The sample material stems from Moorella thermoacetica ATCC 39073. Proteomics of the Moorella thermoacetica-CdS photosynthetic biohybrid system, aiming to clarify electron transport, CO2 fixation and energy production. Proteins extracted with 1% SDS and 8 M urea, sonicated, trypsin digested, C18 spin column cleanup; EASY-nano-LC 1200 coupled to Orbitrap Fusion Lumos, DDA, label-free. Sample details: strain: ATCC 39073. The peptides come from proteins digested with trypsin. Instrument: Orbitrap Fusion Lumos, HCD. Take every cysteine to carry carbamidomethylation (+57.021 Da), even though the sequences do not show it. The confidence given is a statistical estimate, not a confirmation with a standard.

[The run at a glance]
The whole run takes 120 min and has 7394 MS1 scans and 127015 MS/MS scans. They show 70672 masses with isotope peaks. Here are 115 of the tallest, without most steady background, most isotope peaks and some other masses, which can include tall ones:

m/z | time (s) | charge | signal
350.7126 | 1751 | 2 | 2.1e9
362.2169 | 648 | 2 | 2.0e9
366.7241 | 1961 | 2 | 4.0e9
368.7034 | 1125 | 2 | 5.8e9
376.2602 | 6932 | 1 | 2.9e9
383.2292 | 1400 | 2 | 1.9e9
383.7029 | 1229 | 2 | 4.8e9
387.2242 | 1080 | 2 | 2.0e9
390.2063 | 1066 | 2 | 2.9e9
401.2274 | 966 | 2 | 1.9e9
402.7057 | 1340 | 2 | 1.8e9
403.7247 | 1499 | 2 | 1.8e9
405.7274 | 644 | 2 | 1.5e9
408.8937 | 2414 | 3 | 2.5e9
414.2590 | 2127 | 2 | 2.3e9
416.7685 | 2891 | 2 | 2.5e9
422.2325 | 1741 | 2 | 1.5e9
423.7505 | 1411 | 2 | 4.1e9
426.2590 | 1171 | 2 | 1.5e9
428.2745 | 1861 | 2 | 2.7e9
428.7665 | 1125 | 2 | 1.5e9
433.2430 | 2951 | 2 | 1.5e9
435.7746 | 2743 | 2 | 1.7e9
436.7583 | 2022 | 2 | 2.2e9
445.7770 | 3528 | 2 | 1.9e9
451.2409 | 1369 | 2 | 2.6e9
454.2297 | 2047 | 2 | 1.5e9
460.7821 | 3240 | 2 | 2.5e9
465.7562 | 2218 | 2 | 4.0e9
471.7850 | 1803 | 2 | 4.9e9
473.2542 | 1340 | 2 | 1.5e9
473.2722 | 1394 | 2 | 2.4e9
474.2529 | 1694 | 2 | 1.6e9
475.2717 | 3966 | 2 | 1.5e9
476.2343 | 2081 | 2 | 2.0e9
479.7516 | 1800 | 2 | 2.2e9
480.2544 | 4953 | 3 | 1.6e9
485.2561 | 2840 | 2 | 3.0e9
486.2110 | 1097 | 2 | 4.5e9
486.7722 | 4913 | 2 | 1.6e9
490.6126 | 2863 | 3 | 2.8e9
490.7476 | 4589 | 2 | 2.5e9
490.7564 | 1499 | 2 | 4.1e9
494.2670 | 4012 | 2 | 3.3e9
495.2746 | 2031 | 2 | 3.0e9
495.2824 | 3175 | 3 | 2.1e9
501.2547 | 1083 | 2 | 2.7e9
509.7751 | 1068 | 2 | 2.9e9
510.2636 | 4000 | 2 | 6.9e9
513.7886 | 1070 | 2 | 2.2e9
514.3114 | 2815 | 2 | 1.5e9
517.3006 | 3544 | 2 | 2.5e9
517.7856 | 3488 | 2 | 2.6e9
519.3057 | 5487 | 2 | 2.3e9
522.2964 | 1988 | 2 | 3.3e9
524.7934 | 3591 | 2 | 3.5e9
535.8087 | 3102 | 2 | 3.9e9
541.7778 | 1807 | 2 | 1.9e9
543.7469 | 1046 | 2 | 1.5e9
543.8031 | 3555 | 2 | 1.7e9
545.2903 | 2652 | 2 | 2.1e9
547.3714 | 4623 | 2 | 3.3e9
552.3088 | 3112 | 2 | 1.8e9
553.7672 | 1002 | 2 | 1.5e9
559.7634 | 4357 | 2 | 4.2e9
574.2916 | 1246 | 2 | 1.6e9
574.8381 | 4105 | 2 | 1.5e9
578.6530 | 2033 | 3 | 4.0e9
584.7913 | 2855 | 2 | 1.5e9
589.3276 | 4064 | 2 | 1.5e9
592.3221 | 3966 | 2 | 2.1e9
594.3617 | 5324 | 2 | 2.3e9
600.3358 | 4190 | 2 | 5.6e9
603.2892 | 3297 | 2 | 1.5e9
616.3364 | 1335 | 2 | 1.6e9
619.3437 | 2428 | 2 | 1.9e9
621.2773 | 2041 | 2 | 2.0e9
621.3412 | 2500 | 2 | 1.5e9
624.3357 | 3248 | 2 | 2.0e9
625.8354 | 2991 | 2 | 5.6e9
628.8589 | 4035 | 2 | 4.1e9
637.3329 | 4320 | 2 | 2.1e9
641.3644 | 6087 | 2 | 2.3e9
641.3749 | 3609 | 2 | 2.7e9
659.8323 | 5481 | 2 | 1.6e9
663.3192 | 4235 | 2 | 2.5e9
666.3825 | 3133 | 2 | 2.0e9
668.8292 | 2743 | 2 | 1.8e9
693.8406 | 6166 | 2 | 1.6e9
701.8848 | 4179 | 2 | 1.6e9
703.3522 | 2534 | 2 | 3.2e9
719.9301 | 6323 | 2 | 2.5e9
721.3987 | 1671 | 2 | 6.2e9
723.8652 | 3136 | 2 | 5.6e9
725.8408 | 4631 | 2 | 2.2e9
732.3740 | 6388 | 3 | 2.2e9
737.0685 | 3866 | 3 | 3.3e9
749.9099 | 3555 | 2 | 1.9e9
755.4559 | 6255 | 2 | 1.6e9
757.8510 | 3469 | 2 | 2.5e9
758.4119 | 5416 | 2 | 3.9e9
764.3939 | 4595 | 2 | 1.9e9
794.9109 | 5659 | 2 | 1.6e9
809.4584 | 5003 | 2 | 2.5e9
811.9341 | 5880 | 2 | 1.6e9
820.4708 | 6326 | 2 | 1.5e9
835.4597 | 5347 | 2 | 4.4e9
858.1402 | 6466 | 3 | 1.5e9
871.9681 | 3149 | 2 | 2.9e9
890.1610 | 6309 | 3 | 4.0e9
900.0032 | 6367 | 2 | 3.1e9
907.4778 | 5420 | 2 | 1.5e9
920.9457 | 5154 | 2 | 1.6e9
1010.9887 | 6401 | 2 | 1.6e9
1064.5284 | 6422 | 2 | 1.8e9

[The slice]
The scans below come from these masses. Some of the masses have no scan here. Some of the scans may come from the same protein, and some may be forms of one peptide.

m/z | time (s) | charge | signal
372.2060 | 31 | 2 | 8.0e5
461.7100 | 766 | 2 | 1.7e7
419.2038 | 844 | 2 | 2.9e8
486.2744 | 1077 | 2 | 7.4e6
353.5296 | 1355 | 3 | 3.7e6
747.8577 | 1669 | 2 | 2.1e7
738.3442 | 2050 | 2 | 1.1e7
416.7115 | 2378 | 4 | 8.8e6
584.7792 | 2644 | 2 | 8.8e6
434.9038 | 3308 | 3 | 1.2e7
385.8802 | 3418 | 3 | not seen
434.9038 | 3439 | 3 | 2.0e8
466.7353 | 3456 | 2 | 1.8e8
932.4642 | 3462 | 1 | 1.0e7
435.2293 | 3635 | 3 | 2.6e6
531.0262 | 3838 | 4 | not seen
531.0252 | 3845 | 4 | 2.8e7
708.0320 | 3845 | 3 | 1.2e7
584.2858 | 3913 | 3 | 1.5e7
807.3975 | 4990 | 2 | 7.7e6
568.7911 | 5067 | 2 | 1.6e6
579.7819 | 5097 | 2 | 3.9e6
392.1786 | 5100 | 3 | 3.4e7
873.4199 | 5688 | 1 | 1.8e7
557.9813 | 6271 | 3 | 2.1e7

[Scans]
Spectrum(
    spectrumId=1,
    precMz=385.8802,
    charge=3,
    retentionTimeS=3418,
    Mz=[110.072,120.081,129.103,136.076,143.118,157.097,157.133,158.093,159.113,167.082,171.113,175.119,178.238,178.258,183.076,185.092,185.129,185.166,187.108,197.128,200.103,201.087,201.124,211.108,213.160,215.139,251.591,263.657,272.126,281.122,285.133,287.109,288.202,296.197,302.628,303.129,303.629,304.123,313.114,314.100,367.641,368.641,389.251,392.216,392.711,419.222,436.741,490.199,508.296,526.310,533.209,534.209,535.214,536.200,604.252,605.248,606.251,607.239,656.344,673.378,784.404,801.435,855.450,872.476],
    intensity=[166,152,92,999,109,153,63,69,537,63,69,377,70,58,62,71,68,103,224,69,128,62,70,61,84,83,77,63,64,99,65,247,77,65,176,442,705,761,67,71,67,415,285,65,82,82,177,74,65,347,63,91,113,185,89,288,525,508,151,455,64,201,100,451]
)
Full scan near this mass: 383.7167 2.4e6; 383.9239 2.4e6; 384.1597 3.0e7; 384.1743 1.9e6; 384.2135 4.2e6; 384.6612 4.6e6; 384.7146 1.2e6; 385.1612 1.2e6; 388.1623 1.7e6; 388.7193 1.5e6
Assigned peaks:
- 110.072: Imm-H
- 120.081: Imm-F
- 157.097: a2+
- 158.093: y1-NH3+
- 167.082: b2-H2O+
- 175.119: y1+
- 185.092: b2+
- 263.657: y4++
- 288.202: y2+
- 389.251: y3+
- 392.216: y6-H2O++
- 392.711: y6-NH3++
- 436.741: y7++
- 508.296: y4-H2O+
- 526.310: y4+
- 673.378: y5+
- 784.404: y6-NH3+
- 801.435: y6+
- 855.450: y7-NH3+
- 872.476: y7+
Best candidate: PSVAQFHTLR
Est. probability: 0.99
Alternative assignments: none close

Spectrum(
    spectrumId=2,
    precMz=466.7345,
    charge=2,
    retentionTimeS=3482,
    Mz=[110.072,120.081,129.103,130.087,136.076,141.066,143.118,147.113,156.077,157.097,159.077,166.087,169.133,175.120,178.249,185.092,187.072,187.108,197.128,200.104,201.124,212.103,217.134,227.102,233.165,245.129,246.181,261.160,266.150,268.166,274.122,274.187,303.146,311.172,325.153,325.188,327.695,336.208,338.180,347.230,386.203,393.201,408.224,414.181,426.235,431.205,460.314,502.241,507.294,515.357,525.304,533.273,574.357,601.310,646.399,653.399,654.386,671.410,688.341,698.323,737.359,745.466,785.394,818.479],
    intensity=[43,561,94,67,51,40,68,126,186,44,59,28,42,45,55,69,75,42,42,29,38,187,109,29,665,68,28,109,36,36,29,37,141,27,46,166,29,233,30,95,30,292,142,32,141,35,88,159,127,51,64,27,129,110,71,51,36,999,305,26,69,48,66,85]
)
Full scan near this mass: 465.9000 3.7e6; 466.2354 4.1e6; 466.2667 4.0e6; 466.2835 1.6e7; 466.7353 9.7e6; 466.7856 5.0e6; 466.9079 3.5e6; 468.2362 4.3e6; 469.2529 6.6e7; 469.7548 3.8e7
Assigned peaks:
- 110.072: Imm-H
- 120.081: Imm-F
- 156.077: y1+
- 217.134: a2+
- 245.129: b2+
- 303.146: y2+
- 386.203: int(SVAQ)
- 393.201: y7++
- 414.181: y3-NH3+
- 431.205: y3+
- 502.241: y4+
- 601.310: y5+
- 688.341: y6+
- 785.394: y7+
Best candidate: FPSVAQFH
Est. probability: 0.99
Alternative assignments: none close

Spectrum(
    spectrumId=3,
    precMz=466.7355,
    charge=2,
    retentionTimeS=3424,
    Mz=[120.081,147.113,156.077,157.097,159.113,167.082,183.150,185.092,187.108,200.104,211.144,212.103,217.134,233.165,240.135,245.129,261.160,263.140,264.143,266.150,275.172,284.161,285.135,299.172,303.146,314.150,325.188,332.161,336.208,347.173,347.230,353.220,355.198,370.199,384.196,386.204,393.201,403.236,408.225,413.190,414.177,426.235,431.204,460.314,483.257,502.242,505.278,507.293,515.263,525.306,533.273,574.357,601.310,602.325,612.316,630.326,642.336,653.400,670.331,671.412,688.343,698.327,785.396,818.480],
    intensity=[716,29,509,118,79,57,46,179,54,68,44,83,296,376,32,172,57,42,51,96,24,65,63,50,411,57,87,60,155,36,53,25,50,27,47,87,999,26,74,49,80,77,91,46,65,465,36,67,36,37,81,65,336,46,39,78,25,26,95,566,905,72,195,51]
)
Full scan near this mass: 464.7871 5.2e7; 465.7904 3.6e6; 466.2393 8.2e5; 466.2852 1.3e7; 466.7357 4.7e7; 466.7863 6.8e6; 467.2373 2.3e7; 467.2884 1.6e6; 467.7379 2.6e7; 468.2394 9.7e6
The same precursor as scan 2. Shared peaks include scan 2's y1+, y2+, y3+, y4+, y5+, y6+, y7+ and y7++.
Assigned peaks:
- 120.081: Imm-F
- 156.077: y1+
- 157.097: int(PS-CO)
- 159.113: int(SV-CO)
- 167.082: int(PS-H2O)
- 185.092: int(PS)
- 187.108: int(SV)
- 200.104: int(AQ)
- 217.134: a2+
- 245.129: b2+
- 266.150: int(PSV-H2O)
- 284.161: int(PSV)
- 285.135: y2-H2O+
- 299.172: int(VAQ)
- 303.146: y2+
- 314.150: b3-H2O+
- 332.161: b3+
- 347.173: int(AQF)
- 355.198: int(PSVA)
- 384.196: y7-H2O++
- 386.204: int(SVAQ)
- 393.201: y7++
- 414.177: y3-NH3+
- 431.204: y3+
- 483.257: int(PSVAQ)
- 502.242: y4+
- 601.310: y5+
- 612.316: b6-H2O+
- 630.326: b6+
- 670.331: y6-H2O+
- 688.343: y6+
- 785.396: y7+
Best candidate: FPSVAQFH
Est. probability: 0.99
Alternative assignments: none close

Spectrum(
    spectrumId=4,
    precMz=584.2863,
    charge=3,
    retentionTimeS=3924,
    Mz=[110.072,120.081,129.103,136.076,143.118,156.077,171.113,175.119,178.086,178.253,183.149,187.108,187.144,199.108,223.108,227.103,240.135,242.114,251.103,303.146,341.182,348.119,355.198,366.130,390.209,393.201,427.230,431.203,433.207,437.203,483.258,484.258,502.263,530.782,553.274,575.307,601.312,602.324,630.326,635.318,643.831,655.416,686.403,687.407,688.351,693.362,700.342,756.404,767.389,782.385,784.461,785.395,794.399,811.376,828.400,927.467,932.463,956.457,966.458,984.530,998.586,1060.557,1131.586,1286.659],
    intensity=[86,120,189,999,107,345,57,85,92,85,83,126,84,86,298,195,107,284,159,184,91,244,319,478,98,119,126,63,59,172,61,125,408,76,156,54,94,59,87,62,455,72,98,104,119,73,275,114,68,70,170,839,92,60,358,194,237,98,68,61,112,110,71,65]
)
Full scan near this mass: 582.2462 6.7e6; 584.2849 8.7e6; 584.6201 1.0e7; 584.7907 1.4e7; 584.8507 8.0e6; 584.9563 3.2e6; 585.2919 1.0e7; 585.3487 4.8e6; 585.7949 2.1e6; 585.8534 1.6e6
Against scan 3, this peptide measures about 818.38 Da heavier. Recurring here: scan 3's y1+, y2+, y3+, y5+, y7+ and y7++.
Assigned peaks:
- 110.072: Imm-H
- 120.081: Imm-F
- 136.076: Imm-Y
- 143.118: int(VA-CO)
- 156.077: y1+
- 171.113: int(VA)
- 187.108: int(SV)
- 199.108: int(PE-CO)
- 223.108: a2+
- 227.103: int(PE)
- 251.103: b2+
- 303.146: y2+
- 348.119: b3-H2O+
- 355.198: int(PEK)
- 366.130: b3+
- 393.201: y7++
- 431.203: y3+
- 483.258: int(PSVAQ)
- 502.263: int(PEKF)
- 530.782: y9++
- 601.312: y5+
- 630.326: int(PSVAQF)
- 635.318: y11-NH3++
- 643.831: y11++
- 693.362: y12++
- 767.389: y7-H2O+
- 785.395: y7+
- 794.399: y14++
- 932.463: y8+
- 966.458: b8+
- 1060.557: y9+
- 1286.659: y11+
Best candidate: YSDVPEKFPSVAQFH
Est. probability: 0.99
Alternative assignments: none close

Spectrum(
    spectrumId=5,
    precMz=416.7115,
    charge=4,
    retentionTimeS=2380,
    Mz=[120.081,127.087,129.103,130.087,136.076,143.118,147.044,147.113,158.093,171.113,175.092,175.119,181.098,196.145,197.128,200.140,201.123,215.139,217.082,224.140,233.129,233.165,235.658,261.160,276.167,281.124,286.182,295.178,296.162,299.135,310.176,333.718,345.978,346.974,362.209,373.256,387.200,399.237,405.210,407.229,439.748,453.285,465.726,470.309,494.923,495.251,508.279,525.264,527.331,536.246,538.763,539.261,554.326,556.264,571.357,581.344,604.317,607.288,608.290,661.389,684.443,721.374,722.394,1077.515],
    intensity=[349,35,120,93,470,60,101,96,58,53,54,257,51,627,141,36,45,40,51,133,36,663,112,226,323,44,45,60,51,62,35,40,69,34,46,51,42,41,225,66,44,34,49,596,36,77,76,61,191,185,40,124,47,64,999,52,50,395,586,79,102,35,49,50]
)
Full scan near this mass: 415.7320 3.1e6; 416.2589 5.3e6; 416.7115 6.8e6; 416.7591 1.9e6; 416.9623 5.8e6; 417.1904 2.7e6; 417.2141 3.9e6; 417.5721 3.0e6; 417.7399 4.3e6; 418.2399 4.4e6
Assigned peaks:
- 120.081: Imm-F
- 129.103: y1-H2O+
- 130.087: y1-NH3+
- 136.076: Imm-Y
- 147.113: y1+
- 310.176: y2+
- 407.229: y3+
- 439.748: y7++
- 508.279: y8++
- 722.394: y6+
Best candidate: YQDELHRPAFPYK
Est. probability: 0.85
Alternative assignments: none of these (0.15)

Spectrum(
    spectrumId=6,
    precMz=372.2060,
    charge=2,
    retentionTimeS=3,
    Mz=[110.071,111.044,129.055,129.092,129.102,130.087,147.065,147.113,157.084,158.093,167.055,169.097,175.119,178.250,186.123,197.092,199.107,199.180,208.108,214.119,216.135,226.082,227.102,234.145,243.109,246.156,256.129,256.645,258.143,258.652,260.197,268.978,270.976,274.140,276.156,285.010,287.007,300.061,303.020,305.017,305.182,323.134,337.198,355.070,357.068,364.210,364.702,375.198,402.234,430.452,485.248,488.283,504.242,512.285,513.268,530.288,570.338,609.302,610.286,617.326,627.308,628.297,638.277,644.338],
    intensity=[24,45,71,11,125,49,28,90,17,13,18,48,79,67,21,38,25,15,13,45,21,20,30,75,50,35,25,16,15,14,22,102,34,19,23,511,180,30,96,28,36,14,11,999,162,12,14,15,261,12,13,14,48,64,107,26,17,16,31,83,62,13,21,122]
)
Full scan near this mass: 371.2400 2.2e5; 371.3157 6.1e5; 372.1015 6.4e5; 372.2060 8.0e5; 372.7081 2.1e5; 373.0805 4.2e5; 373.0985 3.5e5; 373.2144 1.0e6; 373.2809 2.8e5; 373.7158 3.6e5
Assigned peaks:
- 129.102: y1-H2O+
- 130.087: y1-NH3+
- 147.113: y1+
- 186.123: a2+
- 197.092: b2-NH3+
- 214.119: b2+
- 216.135: y2-H2O+
- 234.145: y2+
- 256.129: int(PAS)
- 256.645: y5-H2O++
- 305.182: y3+
- 402.234: y4+
- 512.285: y5-H2O+
- 513.268: y5-NH3+
- 530.288: y5+
- 627.308: y6-NH3+
- 644.338: y6+
Best candidate: VNQPASK
Est. probability: 0.99
Alternative assignments: none close

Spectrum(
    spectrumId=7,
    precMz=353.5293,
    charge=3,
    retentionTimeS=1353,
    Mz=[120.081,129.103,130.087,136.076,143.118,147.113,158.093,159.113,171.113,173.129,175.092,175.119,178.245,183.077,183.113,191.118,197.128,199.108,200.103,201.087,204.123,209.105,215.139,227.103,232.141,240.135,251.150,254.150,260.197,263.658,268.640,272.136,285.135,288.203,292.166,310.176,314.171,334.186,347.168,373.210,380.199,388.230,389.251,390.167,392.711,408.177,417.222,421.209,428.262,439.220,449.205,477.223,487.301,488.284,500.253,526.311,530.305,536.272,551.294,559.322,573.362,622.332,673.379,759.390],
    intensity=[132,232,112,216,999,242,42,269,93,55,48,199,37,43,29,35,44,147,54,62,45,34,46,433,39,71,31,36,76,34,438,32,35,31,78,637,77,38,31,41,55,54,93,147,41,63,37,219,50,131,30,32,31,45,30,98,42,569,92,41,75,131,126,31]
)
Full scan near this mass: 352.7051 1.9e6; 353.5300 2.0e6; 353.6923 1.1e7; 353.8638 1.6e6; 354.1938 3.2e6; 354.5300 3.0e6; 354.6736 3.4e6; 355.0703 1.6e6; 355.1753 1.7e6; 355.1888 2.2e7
Against scan 1, this peptide measures about 97.05 Da lighter. Recurring here: that scan's y1+, y2+, y3+, y4+, y4++ and y5+.
Assigned peaks:
- 120.081: Imm-F
- 158.093: y1-NH3+
- 159.113: a2+
- 175.119: y1+
- 240.135: b3-H2O+
- 263.658: y4++
- 288.203: y2+
- 389.251: y3+
- 392.711: y6-NH3++
- 526.311: y4+
- 673.379: y5+
Best candidate: SVAQFHTLR
Est. probability: 0.85
Alternative assignments: none of these (0.15)

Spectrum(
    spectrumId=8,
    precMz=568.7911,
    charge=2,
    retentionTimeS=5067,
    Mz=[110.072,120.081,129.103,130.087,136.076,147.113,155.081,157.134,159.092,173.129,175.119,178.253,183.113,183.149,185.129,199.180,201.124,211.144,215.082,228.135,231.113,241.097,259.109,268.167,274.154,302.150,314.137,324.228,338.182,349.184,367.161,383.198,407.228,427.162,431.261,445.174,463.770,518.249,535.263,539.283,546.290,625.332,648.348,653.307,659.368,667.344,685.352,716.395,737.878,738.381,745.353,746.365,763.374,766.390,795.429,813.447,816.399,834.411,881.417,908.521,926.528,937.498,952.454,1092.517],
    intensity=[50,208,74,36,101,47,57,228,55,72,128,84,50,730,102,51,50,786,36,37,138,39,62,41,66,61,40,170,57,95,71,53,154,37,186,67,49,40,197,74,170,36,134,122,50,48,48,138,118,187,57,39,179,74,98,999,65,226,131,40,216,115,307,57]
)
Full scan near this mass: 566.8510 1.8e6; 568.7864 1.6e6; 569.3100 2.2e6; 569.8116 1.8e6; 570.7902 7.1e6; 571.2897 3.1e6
Assigned peaks:
- 136.076: Imm-Y
- 157.134: a2+
- 159.092: Imm-W
- 175.119: y1+
- 185.129: b2+
- 338.182: y2+
- 653.307: y4+
- 766.390: y5+
- 881.417: y6+
- 952.454: y7+
Best candidate: ALADLWEYR
Est. probability: 0.99
Alternative assignments: none close

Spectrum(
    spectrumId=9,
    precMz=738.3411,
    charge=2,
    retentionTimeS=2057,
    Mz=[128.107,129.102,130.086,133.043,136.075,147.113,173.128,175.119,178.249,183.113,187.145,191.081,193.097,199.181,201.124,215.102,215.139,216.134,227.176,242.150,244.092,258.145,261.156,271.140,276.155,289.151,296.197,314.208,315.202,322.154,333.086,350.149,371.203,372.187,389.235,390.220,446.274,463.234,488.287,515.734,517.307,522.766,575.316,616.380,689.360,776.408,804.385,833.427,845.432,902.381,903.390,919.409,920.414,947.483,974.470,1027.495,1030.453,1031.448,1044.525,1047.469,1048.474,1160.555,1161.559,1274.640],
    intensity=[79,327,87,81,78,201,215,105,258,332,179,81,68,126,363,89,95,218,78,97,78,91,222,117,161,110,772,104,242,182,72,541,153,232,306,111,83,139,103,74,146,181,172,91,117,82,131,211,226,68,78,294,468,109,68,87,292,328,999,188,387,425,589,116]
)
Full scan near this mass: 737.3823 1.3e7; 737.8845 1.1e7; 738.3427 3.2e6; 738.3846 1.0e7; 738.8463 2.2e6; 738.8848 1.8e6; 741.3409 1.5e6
Assigned peaks:
- 133.043: Imm-C(cam)
- 175.119: y1+
- 215.102: b2+
- 446.274: y4+
- 517.307: y5+
- 522.766: y10++
- 616.380: y6+
- 776.408: y7+
- 833.427: y8+
- 947.483: y9+
- 1027.495: y10-NH3+
- 1044.525: y10+
Best candidate: VDGCPNGCVASIAR
Est. probability: 0.99
Alternative assignments: none close
Another precursor seems to contribute: VTILQDDNSVQNK (2+), giving y1+ 147.113, b2+ 201.124, y2+ 261.156, b3+ 314.208, y5+ 575.316, y6+ 689.360, y7+ 804.385, y8+ 919.409, y9+ 1047.469, y10+ 1160.555

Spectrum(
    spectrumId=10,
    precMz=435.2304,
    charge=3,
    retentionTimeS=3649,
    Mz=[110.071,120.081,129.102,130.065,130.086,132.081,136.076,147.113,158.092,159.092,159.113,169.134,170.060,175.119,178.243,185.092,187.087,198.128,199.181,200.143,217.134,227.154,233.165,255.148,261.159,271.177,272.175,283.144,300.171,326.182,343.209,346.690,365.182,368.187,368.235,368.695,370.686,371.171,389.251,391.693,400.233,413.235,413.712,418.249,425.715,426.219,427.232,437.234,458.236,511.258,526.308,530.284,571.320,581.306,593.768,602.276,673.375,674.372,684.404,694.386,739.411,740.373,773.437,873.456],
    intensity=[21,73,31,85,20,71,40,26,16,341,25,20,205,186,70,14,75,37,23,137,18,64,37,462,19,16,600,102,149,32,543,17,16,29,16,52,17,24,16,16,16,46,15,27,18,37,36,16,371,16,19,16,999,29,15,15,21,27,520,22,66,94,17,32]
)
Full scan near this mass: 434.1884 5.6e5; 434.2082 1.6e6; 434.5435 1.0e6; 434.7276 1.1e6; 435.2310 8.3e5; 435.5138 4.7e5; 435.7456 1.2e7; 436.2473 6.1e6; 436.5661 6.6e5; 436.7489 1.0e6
Relative to scan 1, this peptide measures about 148.05 Da heavier. Recurring here: scan 1's y1+, y3+, y4+ and y5+.
Assigned peaks:
- 110.071: Imm-H
- 120.081: Imm-F
- 158.092: y1-NH3+
- 175.119: y1+
- 217.134: a2+
- 255.148: y4-NH3++
- 271.177: y2-NH3+
- 389.251: y3+
- 437.234: y7++
- 526.308: y4+
- 530.284: y9++
- 673.375: y5+
- 873.456: y7+
Best candidate: FPSVAQ(+0.98)FHTLR
Est. probability: 0.65
Alternative assignments: none of these (0.35)

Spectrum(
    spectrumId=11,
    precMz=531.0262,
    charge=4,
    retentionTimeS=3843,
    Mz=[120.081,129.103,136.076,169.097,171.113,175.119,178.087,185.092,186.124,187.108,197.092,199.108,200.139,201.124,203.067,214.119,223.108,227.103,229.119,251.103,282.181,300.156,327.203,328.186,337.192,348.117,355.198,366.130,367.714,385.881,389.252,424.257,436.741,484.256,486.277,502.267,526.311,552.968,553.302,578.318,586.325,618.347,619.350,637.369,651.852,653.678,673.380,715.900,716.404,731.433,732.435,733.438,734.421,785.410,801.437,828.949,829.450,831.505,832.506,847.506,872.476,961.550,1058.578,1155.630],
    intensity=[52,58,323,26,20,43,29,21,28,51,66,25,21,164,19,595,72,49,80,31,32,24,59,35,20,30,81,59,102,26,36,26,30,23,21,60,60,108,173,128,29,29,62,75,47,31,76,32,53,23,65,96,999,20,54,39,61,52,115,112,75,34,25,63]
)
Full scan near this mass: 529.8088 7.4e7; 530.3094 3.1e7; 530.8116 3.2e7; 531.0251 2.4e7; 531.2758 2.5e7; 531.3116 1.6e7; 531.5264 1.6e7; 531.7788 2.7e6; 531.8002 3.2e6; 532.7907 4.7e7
Compared with scan 4, the neutral mass is about 370.24 Da heavier. Shared peaks include scan 4's b2+ and b3+. Moved by the same mass, divided by the ion's charge: that scan's y1+ to 526.311 (y4+ here), y2+ to 673.380 (y5+ here), y3+ to 801.437 (y6+ here), y7+ to 1155.630 (y10+ here), y7++ to 578.318 (y10++ here).
Assigned peaks:
- 120.081: Imm-F
- 136.076: Imm-Y
- 175.119: y1+
- 186.124: y3-H2O++
- 223.108: a2+
- 251.103: b2+
- 328.186: y5-H2O++
- 337.192: y5++
- 348.117: b3-H2O+
- 355.198: int(PEK)
- 366.130: b3+
- 385.881: y10+++
- 389.252: y3+
- 436.741: y7++
- 486.277: y8++
- 502.267: int(PEKF)
- 526.311: y4+
- 552.968: y14+++
- 553.302: y14+++ isotope
- 578.318: y10++
- 651.852: y11++
- 673.380: y5+
- 715.900: y12++
- 716.404: y12++ isotope
- 801.437: y6+
- 828.949: y14++
- 829.450: y14++ isotope
- 872.476: y7+
- 1058.578: y9+
- 1155.630: y10+
Best candidate: YSDVPEKFPSVAQFHTLR
Est. probability: 0.99
Alternative assignments: none close

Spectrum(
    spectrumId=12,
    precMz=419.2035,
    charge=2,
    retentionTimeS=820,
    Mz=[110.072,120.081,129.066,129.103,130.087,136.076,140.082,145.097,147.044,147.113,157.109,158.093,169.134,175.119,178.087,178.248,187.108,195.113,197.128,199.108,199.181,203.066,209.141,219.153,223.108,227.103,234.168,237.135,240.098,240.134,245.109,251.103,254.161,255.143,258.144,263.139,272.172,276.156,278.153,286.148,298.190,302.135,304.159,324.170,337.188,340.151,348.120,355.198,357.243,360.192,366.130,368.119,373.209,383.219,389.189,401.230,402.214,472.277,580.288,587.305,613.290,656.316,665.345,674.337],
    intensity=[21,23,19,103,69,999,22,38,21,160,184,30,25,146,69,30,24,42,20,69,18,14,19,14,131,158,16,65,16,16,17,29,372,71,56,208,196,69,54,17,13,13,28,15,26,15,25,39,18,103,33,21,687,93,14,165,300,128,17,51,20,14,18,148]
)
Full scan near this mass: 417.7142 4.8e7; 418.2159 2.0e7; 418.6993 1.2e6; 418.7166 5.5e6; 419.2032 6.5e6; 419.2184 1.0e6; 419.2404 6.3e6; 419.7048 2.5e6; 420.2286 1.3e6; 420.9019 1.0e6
Against scan 4, the neutral mass is about 913.44 Da lighter. Recurring here: that scan's b2+ and b3+. Shifted by that mass: scan 4's y9+ to 147.113 (y1+ here), y11+ to 373.209 (y3+ here).
Assigned peaks:
- 129.103: y1-H2O+
- 130.087: y1-NH3+
- 136.076: Imm-Y
- 147.113: y1+
- 169.134: int(VP-CO)
- 197.128: int(VP)
- 199.108: int(PE-CO)
- 203.066: int(SD)
- 223.108: a2+
- 227.103: int(PE)
- 251.103: b2+
- 258.144: y2-H2O+
- 276.156: y2+
- 302.135: int(SDV)
- 348.120: b3-H2O+
- 355.198: y3-H2O+
- 366.130: b3+
- 373.209: y3+
- 472.277: y4+
- 587.305: y5+
- 674.337: y6+
Best candidate: YSDVPEK
Est. probability: 0.99
Alternative assignments: none close

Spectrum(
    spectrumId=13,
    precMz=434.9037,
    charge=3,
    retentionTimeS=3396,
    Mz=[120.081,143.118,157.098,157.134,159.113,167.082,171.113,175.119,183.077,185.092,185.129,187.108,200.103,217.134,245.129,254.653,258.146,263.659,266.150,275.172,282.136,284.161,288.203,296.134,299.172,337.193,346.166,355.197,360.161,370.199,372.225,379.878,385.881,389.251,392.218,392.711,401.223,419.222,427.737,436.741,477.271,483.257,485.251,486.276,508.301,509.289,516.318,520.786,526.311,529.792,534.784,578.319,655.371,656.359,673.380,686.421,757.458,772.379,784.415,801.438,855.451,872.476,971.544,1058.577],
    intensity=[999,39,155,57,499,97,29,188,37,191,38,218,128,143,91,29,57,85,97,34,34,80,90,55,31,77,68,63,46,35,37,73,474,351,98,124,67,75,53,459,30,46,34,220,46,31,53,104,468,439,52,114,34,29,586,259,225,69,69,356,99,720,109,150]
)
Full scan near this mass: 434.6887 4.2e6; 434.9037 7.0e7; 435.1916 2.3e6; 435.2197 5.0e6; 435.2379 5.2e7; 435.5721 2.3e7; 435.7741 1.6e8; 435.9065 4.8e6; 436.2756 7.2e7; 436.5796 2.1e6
Relative to scan 1, this peptide measures about 147.07 Da heavier. Shared peaks include that scan's y2+, y3+, y4+, y4++, y5+, y6+, y7+ and y7++.
Assigned peaks:
- 120.081: Imm-F
- 143.118: int(VA-CO)
- 157.098: int(PS-CO)
- 159.113: int(SV-CO)
- 167.082: int(PS-H2O)
- 171.113: int(VA)
- 175.119: y1+
- 185.092: int(PS)
- 187.108: int(SV)
- 200.103: int(AQ)
- 217.134: a2+
- 245.129: b2+
- 254.653: y4-H2O++
- 258.146: int(SVA)
- 263.659: y4++
- 266.150: int(PSV-H2O)
- 284.161: int(PSV)
- 288.203: y2+
- 299.172: int(VAQ)
- 337.193: y5++
- 355.197: int(PSVA)
- 372.225: y3-NH3+
- 385.881: y10+++
- 389.251: y3+
- 392.218: y6-H2O++
- 392.711: y6-NH3++
- 401.223: y6++
- 427.737: y7-H2O++
- 436.741: y7++
- 477.271: y8-H2O++
- 483.257: int(PSVAQ)
- 486.276: y8++
- 508.301: y4-H2O+
- 509.289: y4-NH3+
- 520.786: y9-H2O++
- 526.311: y4+
- 529.792: y9++
- 578.319: y10++
- 655.371: y5-H2O+
- 656.359: y5-NH3+
- 673.380: y5+
- 784.415: y6-NH3+
- 801.438: y6+
- 855.451: y7-NH3+
- 872.476: y7+
- 971.544: y8+
- 1058.577: y9+
Best candidate: FPSVAQFHTLR
Est. probability: 0.99
Alternative assignments: none close

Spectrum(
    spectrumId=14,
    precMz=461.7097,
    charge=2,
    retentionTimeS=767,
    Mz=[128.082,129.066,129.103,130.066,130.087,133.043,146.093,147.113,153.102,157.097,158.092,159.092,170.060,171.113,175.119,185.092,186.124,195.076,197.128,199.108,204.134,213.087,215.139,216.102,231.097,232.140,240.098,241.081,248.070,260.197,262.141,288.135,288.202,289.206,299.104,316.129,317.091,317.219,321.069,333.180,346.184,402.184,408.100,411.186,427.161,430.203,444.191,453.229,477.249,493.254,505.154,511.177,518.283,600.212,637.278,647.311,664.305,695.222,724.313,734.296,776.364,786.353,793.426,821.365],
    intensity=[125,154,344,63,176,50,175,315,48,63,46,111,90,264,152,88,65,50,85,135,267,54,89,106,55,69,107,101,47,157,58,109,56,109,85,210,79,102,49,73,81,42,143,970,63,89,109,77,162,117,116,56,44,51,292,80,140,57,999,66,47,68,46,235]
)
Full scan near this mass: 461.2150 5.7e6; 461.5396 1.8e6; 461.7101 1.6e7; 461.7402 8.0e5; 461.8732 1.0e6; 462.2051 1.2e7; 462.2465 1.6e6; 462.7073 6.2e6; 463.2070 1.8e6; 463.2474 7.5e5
Assigned peaks:
- 129.103: y1-H2O+
- 130.087: y1-NH3+
- 133.043: Imm-C(cam)
- 147.113: y1+
- 157.097: int(PS-CO)
- 171.113: a2+
- 185.092: int(PS)
- 186.124: y2-H2O+
- 199.108: b2+
- 204.134: y2+
- 248.070: int(SC)
- 317.219: y3+
- 321.069: int(CC)
- 402.184: y7-H2O++
- 408.100: int(SCC)
- 411.186: y7++
- 477.249: y4+
- 505.154: int(PSCC)
- 637.278: y5+
- 724.313: y6+
- 821.365: y7+
Best candidate: TPSCCIGK
Est. probability: 0.99
Alternative assignments: none close

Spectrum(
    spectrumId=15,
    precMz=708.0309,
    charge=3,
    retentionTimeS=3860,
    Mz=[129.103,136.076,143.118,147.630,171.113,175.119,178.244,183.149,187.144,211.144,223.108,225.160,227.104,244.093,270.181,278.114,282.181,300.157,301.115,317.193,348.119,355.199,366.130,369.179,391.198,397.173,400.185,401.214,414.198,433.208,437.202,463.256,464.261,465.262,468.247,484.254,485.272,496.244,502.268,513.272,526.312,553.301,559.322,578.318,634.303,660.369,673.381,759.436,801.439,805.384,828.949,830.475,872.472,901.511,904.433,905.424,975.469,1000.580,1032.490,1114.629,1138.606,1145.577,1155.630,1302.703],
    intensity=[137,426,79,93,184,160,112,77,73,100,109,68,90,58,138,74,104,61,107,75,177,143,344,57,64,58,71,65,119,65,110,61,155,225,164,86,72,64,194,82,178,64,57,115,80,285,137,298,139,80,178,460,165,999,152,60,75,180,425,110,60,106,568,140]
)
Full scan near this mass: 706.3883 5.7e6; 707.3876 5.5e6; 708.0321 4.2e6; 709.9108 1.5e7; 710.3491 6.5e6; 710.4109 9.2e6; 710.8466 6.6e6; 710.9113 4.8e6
Assigned peaks:
- 136.076: Imm-Y
- 175.119: y1+
- 223.108: a2+
- 348.119: b3-H2O+
- 355.199: int(PEK)
- 366.130: b3+
- 502.268: int(PEKF)
- 526.312: y4+
- 578.318: y10++
- 673.381: y5+
- 801.439: y6+
- 828.949: y14++
- 872.472: y7+
- 1138.606: y10-NH3+
- 1155.630: y10+
- 1302.703: y11+
Best candidate: YSDVPEKFPSVAQFHTLR with an M+1 precursor
Est. probability: 0.99
Alternative assignments: none close

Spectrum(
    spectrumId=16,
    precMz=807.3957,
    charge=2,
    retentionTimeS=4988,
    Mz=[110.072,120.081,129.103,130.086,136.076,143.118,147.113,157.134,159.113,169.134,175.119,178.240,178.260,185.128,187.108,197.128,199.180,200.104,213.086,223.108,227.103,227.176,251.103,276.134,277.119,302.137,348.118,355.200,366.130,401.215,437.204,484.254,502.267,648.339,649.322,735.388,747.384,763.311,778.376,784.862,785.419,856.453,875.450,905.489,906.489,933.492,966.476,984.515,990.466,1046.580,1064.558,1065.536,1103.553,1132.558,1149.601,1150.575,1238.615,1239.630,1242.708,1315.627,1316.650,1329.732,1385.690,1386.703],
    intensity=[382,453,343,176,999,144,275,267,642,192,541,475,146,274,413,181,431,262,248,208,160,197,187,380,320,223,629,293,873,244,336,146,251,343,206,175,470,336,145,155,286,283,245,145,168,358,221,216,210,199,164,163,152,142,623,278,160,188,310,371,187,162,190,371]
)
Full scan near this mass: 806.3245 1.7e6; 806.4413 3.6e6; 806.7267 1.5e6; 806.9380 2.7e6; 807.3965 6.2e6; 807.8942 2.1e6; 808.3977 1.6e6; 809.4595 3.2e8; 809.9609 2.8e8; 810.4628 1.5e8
Against scan 4, this peptide measures about 137.06 Da lighter. The peaks in common include that scan's b2+ and b3+. Moved by the same mass: that scan's y7+ to 648.339 (y6+ here), y11+ to 1149.601 (y10+ here).
Assigned peaks:
- 120.081: Imm-F
- 136.076: Imm-Y
- 223.108: a2+
- 251.103: b2+
- 276.134: y2-H2O+
- 277.119: y2-NH3+
- 302.137: int(SDV)
- 348.118: b3-H2O+
- 355.200: int(PEK)
- 366.130: b3+
- 502.267: int(PEKF)
- 648.339: y6+
- 778.376: y7-NH3+
- 905.489: y8-H2O+
- 906.489: y8-NH3+
- 1132.558: y10-NH3+
- 1149.601: y10+
Best candidate: YSDVPEKFPSVAQF
Est. probability: 0.75
Alternative assignments: none of these (0.25)

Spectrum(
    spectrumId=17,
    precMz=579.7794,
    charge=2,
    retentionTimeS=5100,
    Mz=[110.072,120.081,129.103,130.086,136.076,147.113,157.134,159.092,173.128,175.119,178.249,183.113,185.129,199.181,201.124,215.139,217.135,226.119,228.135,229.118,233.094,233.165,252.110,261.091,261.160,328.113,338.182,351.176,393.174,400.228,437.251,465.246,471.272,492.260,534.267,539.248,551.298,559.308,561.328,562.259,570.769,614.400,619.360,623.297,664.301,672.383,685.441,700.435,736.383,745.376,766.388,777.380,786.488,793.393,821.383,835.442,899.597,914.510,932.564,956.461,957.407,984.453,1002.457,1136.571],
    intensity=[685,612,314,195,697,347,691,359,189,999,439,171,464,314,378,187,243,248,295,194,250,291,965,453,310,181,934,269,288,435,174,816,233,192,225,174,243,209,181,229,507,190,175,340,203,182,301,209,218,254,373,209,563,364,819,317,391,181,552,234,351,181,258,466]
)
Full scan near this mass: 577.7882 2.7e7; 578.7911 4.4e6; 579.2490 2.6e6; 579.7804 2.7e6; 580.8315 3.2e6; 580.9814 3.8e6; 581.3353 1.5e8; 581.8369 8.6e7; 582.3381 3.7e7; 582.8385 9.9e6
Against scan 8, the neutral mass is about 21.98 Da heavier. Recurring here: that scan's b2+, y1+, y2+ and y5+.
Assigned peaks:
- 136.076: Imm-Y
- 157.134: a2+
- 159.092: Imm-W
- 175.119: y1+
- 185.129: b2+
- 338.182: y2+
- 393.174: b4+
- 766.388: y5+
- 821.383: b7+
- 957.407: y7-NH3+
- 984.453: b8+
Best candidate: ALADLWEYR plus a sodium ion in place of a proton (+21.982 Da), site not determined
Est. probability: 0.90
Alternative assignments: none close

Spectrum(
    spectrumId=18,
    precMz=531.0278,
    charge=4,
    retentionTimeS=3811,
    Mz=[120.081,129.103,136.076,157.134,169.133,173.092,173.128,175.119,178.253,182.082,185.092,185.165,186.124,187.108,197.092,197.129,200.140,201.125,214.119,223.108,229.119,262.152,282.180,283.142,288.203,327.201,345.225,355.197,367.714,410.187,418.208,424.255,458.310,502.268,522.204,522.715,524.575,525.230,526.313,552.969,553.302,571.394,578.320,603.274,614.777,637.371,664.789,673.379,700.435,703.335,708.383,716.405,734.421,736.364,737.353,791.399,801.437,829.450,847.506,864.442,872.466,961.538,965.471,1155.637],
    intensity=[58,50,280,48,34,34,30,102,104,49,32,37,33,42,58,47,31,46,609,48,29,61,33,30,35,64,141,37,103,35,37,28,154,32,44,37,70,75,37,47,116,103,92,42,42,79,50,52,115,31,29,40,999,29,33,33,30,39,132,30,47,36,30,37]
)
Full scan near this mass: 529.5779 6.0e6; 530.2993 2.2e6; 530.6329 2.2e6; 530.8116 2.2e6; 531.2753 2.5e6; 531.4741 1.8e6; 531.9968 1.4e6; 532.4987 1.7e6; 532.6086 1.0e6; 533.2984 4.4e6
Same precursor as scan 11. The peaks in common include that scan's y1+, y4+, y5+, y6+, y7+, y10+, y10++ and y14+++.
Assigned peaks:
- 120.081: Imm-F
- 136.076: Imm-Y
- 175.119: y1+
- 186.124: y3-H2O++
- 223.108: a2+
- 288.203: y2+
- 526.313: y4+
- 552.969: y14+++
- 578.320: y10++
- 673.379: y5+
- 801.437: y6+
- 872.466: y7+
- 965.471: b17-NH3++
- 1155.637: y10+
Best candidate: YSDVPEKFPSVAQFHTLR
Est. probability: 0.90
Alternative assignments: none close

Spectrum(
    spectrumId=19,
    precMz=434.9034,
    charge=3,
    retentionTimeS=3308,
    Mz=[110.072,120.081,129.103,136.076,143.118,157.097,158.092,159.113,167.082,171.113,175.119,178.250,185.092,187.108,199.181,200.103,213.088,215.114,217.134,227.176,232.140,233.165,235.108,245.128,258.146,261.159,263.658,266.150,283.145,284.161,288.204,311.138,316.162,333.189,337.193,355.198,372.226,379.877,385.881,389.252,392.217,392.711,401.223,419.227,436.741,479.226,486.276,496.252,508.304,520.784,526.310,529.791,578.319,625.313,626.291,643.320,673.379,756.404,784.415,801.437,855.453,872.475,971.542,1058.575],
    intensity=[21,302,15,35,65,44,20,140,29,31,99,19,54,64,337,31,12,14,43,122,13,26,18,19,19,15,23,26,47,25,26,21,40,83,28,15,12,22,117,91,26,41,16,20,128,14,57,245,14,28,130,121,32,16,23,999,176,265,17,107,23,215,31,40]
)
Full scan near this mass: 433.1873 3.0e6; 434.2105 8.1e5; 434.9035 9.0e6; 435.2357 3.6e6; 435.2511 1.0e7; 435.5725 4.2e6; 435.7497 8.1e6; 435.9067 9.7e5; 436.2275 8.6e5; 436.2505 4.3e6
The same precursor as scan 13. Recurring here: that scan's y7+, y7++, y8+, y8++, y9+, y9++, y10++ and y10+++.
Assigned peaks:
- 110.072: Imm-H
- 120.081: Imm-F
- 158.092: y1-NH3+
- 175.119: y1+
- 217.134: a2+
- 245.128: b2+
- 258.146: int(SVA)
- 263.658: y4++
- 266.150: int(PSV-H2O)
- 284.161: int(PSV)
- 288.204: y2+
- 337.193: y5++
- 355.198: int(PSVA)
- 372.226: y3-NH3+
- 385.881: y10+++
- 389.252: y3+
- 392.217: y6-H2O++
- 392.711: y6-NH3++
- 401.223: y6++
- 436.741: y7++
- 486.276: y8++
- 508.304: y4-H2O+
- 520.784: y9-H2O++
- 526.310: y4+
- 529.791: y9++
- 578.319: y10++
- 673.379: y5+
- 784.415: y6-NH3+
- 801.437: y6+
- 855.453: y7-NH3+
- 872.475: y7+
- 971.542: y8+
- 1058.575: y9+
Best candidate: FPSVAQFHTLR
Est. probability: 0.99
Alternative assignments: none close
Another precursor seems to contribute: ILFYTGR (2+), giving b2+ 227.176, y2+ 232.140, y3+ 333.189, y4+ 496.252, y5+ 643.320, y6+ 756.404

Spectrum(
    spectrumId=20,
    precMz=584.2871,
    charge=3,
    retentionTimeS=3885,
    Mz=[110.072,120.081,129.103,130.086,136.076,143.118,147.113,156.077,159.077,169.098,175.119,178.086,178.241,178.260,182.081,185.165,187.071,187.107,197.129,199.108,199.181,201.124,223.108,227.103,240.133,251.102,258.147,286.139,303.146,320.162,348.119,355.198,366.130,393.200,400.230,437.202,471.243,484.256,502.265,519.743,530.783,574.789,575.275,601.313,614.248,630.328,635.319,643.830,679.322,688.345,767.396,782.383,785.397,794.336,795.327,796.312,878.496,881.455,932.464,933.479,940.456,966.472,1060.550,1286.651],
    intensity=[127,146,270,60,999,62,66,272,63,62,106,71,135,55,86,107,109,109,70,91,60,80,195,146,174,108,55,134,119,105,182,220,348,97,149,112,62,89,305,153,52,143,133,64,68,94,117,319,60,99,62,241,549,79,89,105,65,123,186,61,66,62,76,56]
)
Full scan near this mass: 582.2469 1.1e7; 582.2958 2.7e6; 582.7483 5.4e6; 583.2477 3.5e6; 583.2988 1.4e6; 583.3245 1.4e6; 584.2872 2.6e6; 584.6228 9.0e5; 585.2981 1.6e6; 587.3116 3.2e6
The same precursor as scan 4. Recurring here: that scan's y5+, y7+, y7++, y8+, y9+, y9++, y11+ and y11++.
Assigned peaks:
- 110.072: Imm-H
- 120.081: Imm-F
- 136.076: Imm-Y
- 156.077: y1+
- 169.098: int(SV-H2O)
- 187.107: int(SV)
- 197.129: int(VP)
- 199.108: int(PE-CO)
- 223.108: a2+
- 227.103: int(PE)
- 240.133: int(EK-H2O)
- 251.102: b2+
- 258.147: int(EK)
- 303.146: y2+
- 348.119: b3-H2O+
- 355.198: int(PEK)
- 366.130: b3+
- 393.200: y7++
- 502.265: int(PEKF)
- 530.783: y9++
- 601.313: y5+
- 630.328: int(PSVAQF)
- 635.319: y11-NH3++
- 643.830: y11++
- 688.345: y6+
- 767.396: y7-H2O+
- 785.397: y7+
- 932.464: y8+
- 966.472: b8+
- 1060.550: y9+
- 1286.651: y11+
Best candidate: YSDVPEKFPSVAQFH
Est. probability: 0.99
Alternative assignments: none close

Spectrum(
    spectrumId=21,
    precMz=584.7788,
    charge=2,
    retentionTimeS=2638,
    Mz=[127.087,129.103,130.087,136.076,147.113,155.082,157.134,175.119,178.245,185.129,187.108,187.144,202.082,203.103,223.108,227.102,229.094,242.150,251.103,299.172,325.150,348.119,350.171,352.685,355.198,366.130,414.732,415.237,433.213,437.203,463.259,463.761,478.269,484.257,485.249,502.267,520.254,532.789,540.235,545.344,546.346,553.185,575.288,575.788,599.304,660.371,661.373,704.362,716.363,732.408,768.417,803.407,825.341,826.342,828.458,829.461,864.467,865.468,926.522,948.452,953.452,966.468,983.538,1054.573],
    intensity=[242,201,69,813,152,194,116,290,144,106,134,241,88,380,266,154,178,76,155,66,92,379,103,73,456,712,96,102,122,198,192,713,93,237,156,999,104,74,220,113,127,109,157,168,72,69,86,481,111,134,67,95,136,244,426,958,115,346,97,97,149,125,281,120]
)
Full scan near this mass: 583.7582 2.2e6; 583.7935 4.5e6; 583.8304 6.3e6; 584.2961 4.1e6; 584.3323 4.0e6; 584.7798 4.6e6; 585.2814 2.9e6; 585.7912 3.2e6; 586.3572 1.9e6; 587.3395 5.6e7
Against scan 12, this peptide measures about 331.15 Da heavier. Recurring here: scan 12's b2+ and b3+. Shifted by that mass: scan 12's y1+ to 478.269 (y4+ here), y3+ to 704.362 (y6+ here).
Assigned peaks:
- 136.076: Imm-Y
- 203.103: y2+
- 223.108: a2+
- 251.103: b2+
- 348.119: b3-H2O+
- 350.171: y3+
- 352.685: y6++
- 355.198: int(PEK)
- 366.130: b3+
- 478.269: y4+
- 502.267: int(PEKF)
- 704.362: y6+
- 948.452: b8-H2O+
Best candidate: YSDVPEKFPS
Est. probability: 0.99
Alternative assignments: none close

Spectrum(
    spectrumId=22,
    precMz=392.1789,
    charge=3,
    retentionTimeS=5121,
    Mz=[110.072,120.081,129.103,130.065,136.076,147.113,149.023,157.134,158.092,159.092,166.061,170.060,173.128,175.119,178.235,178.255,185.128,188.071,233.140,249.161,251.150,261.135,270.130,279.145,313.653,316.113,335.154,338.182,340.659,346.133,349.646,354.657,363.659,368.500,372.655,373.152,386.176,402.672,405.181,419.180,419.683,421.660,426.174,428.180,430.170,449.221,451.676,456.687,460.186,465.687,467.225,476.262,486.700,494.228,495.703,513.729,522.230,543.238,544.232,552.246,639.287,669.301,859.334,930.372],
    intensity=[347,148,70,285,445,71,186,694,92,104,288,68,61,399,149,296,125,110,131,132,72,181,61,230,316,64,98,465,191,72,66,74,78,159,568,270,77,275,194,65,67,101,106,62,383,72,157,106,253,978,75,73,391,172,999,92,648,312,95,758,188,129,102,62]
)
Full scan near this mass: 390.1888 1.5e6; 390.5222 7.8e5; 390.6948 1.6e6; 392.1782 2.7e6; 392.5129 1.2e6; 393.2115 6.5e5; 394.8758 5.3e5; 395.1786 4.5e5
Assigned peaks: no ion series assigned
Best candidate: not identified

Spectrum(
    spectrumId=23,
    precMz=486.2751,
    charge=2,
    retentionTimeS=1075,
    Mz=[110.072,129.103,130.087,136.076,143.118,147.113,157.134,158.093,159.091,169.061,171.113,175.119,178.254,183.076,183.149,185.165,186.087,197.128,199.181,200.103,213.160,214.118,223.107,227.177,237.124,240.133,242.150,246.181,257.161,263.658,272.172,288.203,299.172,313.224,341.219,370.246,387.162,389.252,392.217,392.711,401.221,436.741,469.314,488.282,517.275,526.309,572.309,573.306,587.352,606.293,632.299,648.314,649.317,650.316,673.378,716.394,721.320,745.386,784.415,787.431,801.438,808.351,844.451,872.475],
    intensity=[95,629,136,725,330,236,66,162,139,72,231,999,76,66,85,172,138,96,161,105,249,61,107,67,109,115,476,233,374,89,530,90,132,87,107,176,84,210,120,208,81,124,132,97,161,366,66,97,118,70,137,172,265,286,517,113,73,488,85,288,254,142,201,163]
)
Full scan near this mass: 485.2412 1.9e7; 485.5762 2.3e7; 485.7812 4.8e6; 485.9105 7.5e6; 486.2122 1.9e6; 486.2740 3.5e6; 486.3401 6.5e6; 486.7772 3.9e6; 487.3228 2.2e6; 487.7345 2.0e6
Against scan 7, this peptide measures about 87.03 Da lighter. Recurring here: that scan's y1+, y2+, y3+, y4+, y4++ and y5+.
Assigned peaks:
- 110.072: Imm-H
- 143.118: a2+
- 158.093: y1-NH3+
- 171.113: b2+
- 175.119: y1+
- 263.658: y4++
- 288.203: y2+
- 299.172: b3+
- 389.252: y3+
- 392.217: y6-H2O++
- 392.711: y6-NH3++
- 401.221: y6++
- 436.741: y7++
- 526.309: y4+
- 673.378: y5+
- 784.415: y6-NH3+
- 801.438: y6+
- 872.475: y7+
Best candidate: VAQFHTLR
Est. probability: 0.99
Alternative assignments: none close

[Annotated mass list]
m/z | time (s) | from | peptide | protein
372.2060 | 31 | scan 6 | VNQPASK | Dissimilatory sulfite reductase alpha subunit (Q2RI32)
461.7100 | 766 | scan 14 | TPSCCIGK | Dissimilatory sulfite reductase alpha subunit (Q2RI32)
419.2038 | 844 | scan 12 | YSDVPEK | Dissimilatory sulfite reductase alpha subunit (Q2RI32)
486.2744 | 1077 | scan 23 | VAQFHTLR | Dissimilatory sulfite reductase alpha subunit (Q2RI32)
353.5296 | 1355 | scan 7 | SVAQFHTLR | Dissimilatory sulfite reductase alpha subunit (Q2RI32)
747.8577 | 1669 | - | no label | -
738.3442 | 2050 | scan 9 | VDGCPNGCVASIAR | Dissimilatory sulfite reductase alpha subunit (Q2RI32)
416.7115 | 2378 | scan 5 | YQDELHRPAFPYK | Dissimilatory sulfite reductase alpha subunit (Q2RI32)
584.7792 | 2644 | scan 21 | YSDVPEKFPS | Dissimilatory sulfite reductase alpha subunit (Q2RI32)
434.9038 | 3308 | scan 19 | FPSVAQFHTLR | Dissimilatory sulfite reductase alpha subunit (Q2RI32)
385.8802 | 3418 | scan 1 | PSVAQFHTLR | Dissimilatory sulfite reductase alpha subunit (Q2RI32)
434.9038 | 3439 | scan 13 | FPSVAQFHTLR | Dissimilatory sulfite reductase alpha subunit (Q2RI32)
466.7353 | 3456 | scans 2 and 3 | FPSVAQFH | Dissimilatory sulfite reductase alpha subunit (Q2RI32)
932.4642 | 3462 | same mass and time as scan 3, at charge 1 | FPSVAQFH | Dissimilatory sulfite reductase alpha subunit (Q2RI32)
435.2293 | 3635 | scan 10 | FPSVAQ(+0.98)FHTLR (uncertain) | Dissimilatory sulfite reductase alpha subunit (Q2RI32), if the peptide is right
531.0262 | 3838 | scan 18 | YSDVPEKFPSVAQFHTLR | Dissimilatory sulfite reductase alpha subunit (Q2RI32)
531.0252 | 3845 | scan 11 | YSDVPEKFPSVAQFHTLR | Dissimilatory sulfite reductase alpha subunit (Q2RI32)
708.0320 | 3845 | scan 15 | YSDVPEKFPSVAQFHTLR with an M+1 precursor | Dissimilatory sulfite reductase alpha subunit (Q2RI32)
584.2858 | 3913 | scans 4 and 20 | YSDVPEKFPSVAQFH | Dissimilatory sulfite reductase alpha subunit (Q2RI32)
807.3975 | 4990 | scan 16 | YSDVPEKFPSVAQF (uncertain) | Dissimilatory sulfite reductase alpha subunit (Q2RI32), if the peptide is right
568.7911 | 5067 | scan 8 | ALADLWEYR | Dissimilatory sulfite reductase alpha subunit (Q2RI32)
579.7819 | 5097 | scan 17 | ALADLWEYR with a sodium ion in place of a proton (+21.982 Da); the site is not settled | Dissimilatory sulfite reductase alpha subunit (Q2RI32)
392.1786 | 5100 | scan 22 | no label | -
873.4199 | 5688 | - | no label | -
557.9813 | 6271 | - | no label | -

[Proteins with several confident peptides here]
- Scans 1, 2, 3, 4, 5, 6, 7, 8, 9, 11, 12, 13, 14, 15, 17, 18, 19, 20, 21 and 23: 14 peptides of Dissimilatory sulfite reductase alpha subunit (Moth_1601, Q2RI32). These scans cover residues 119-143, 152-160, 208-215, 236-248 and 253-266 of its 472 residues. Scans 10 and 16 may belong here too.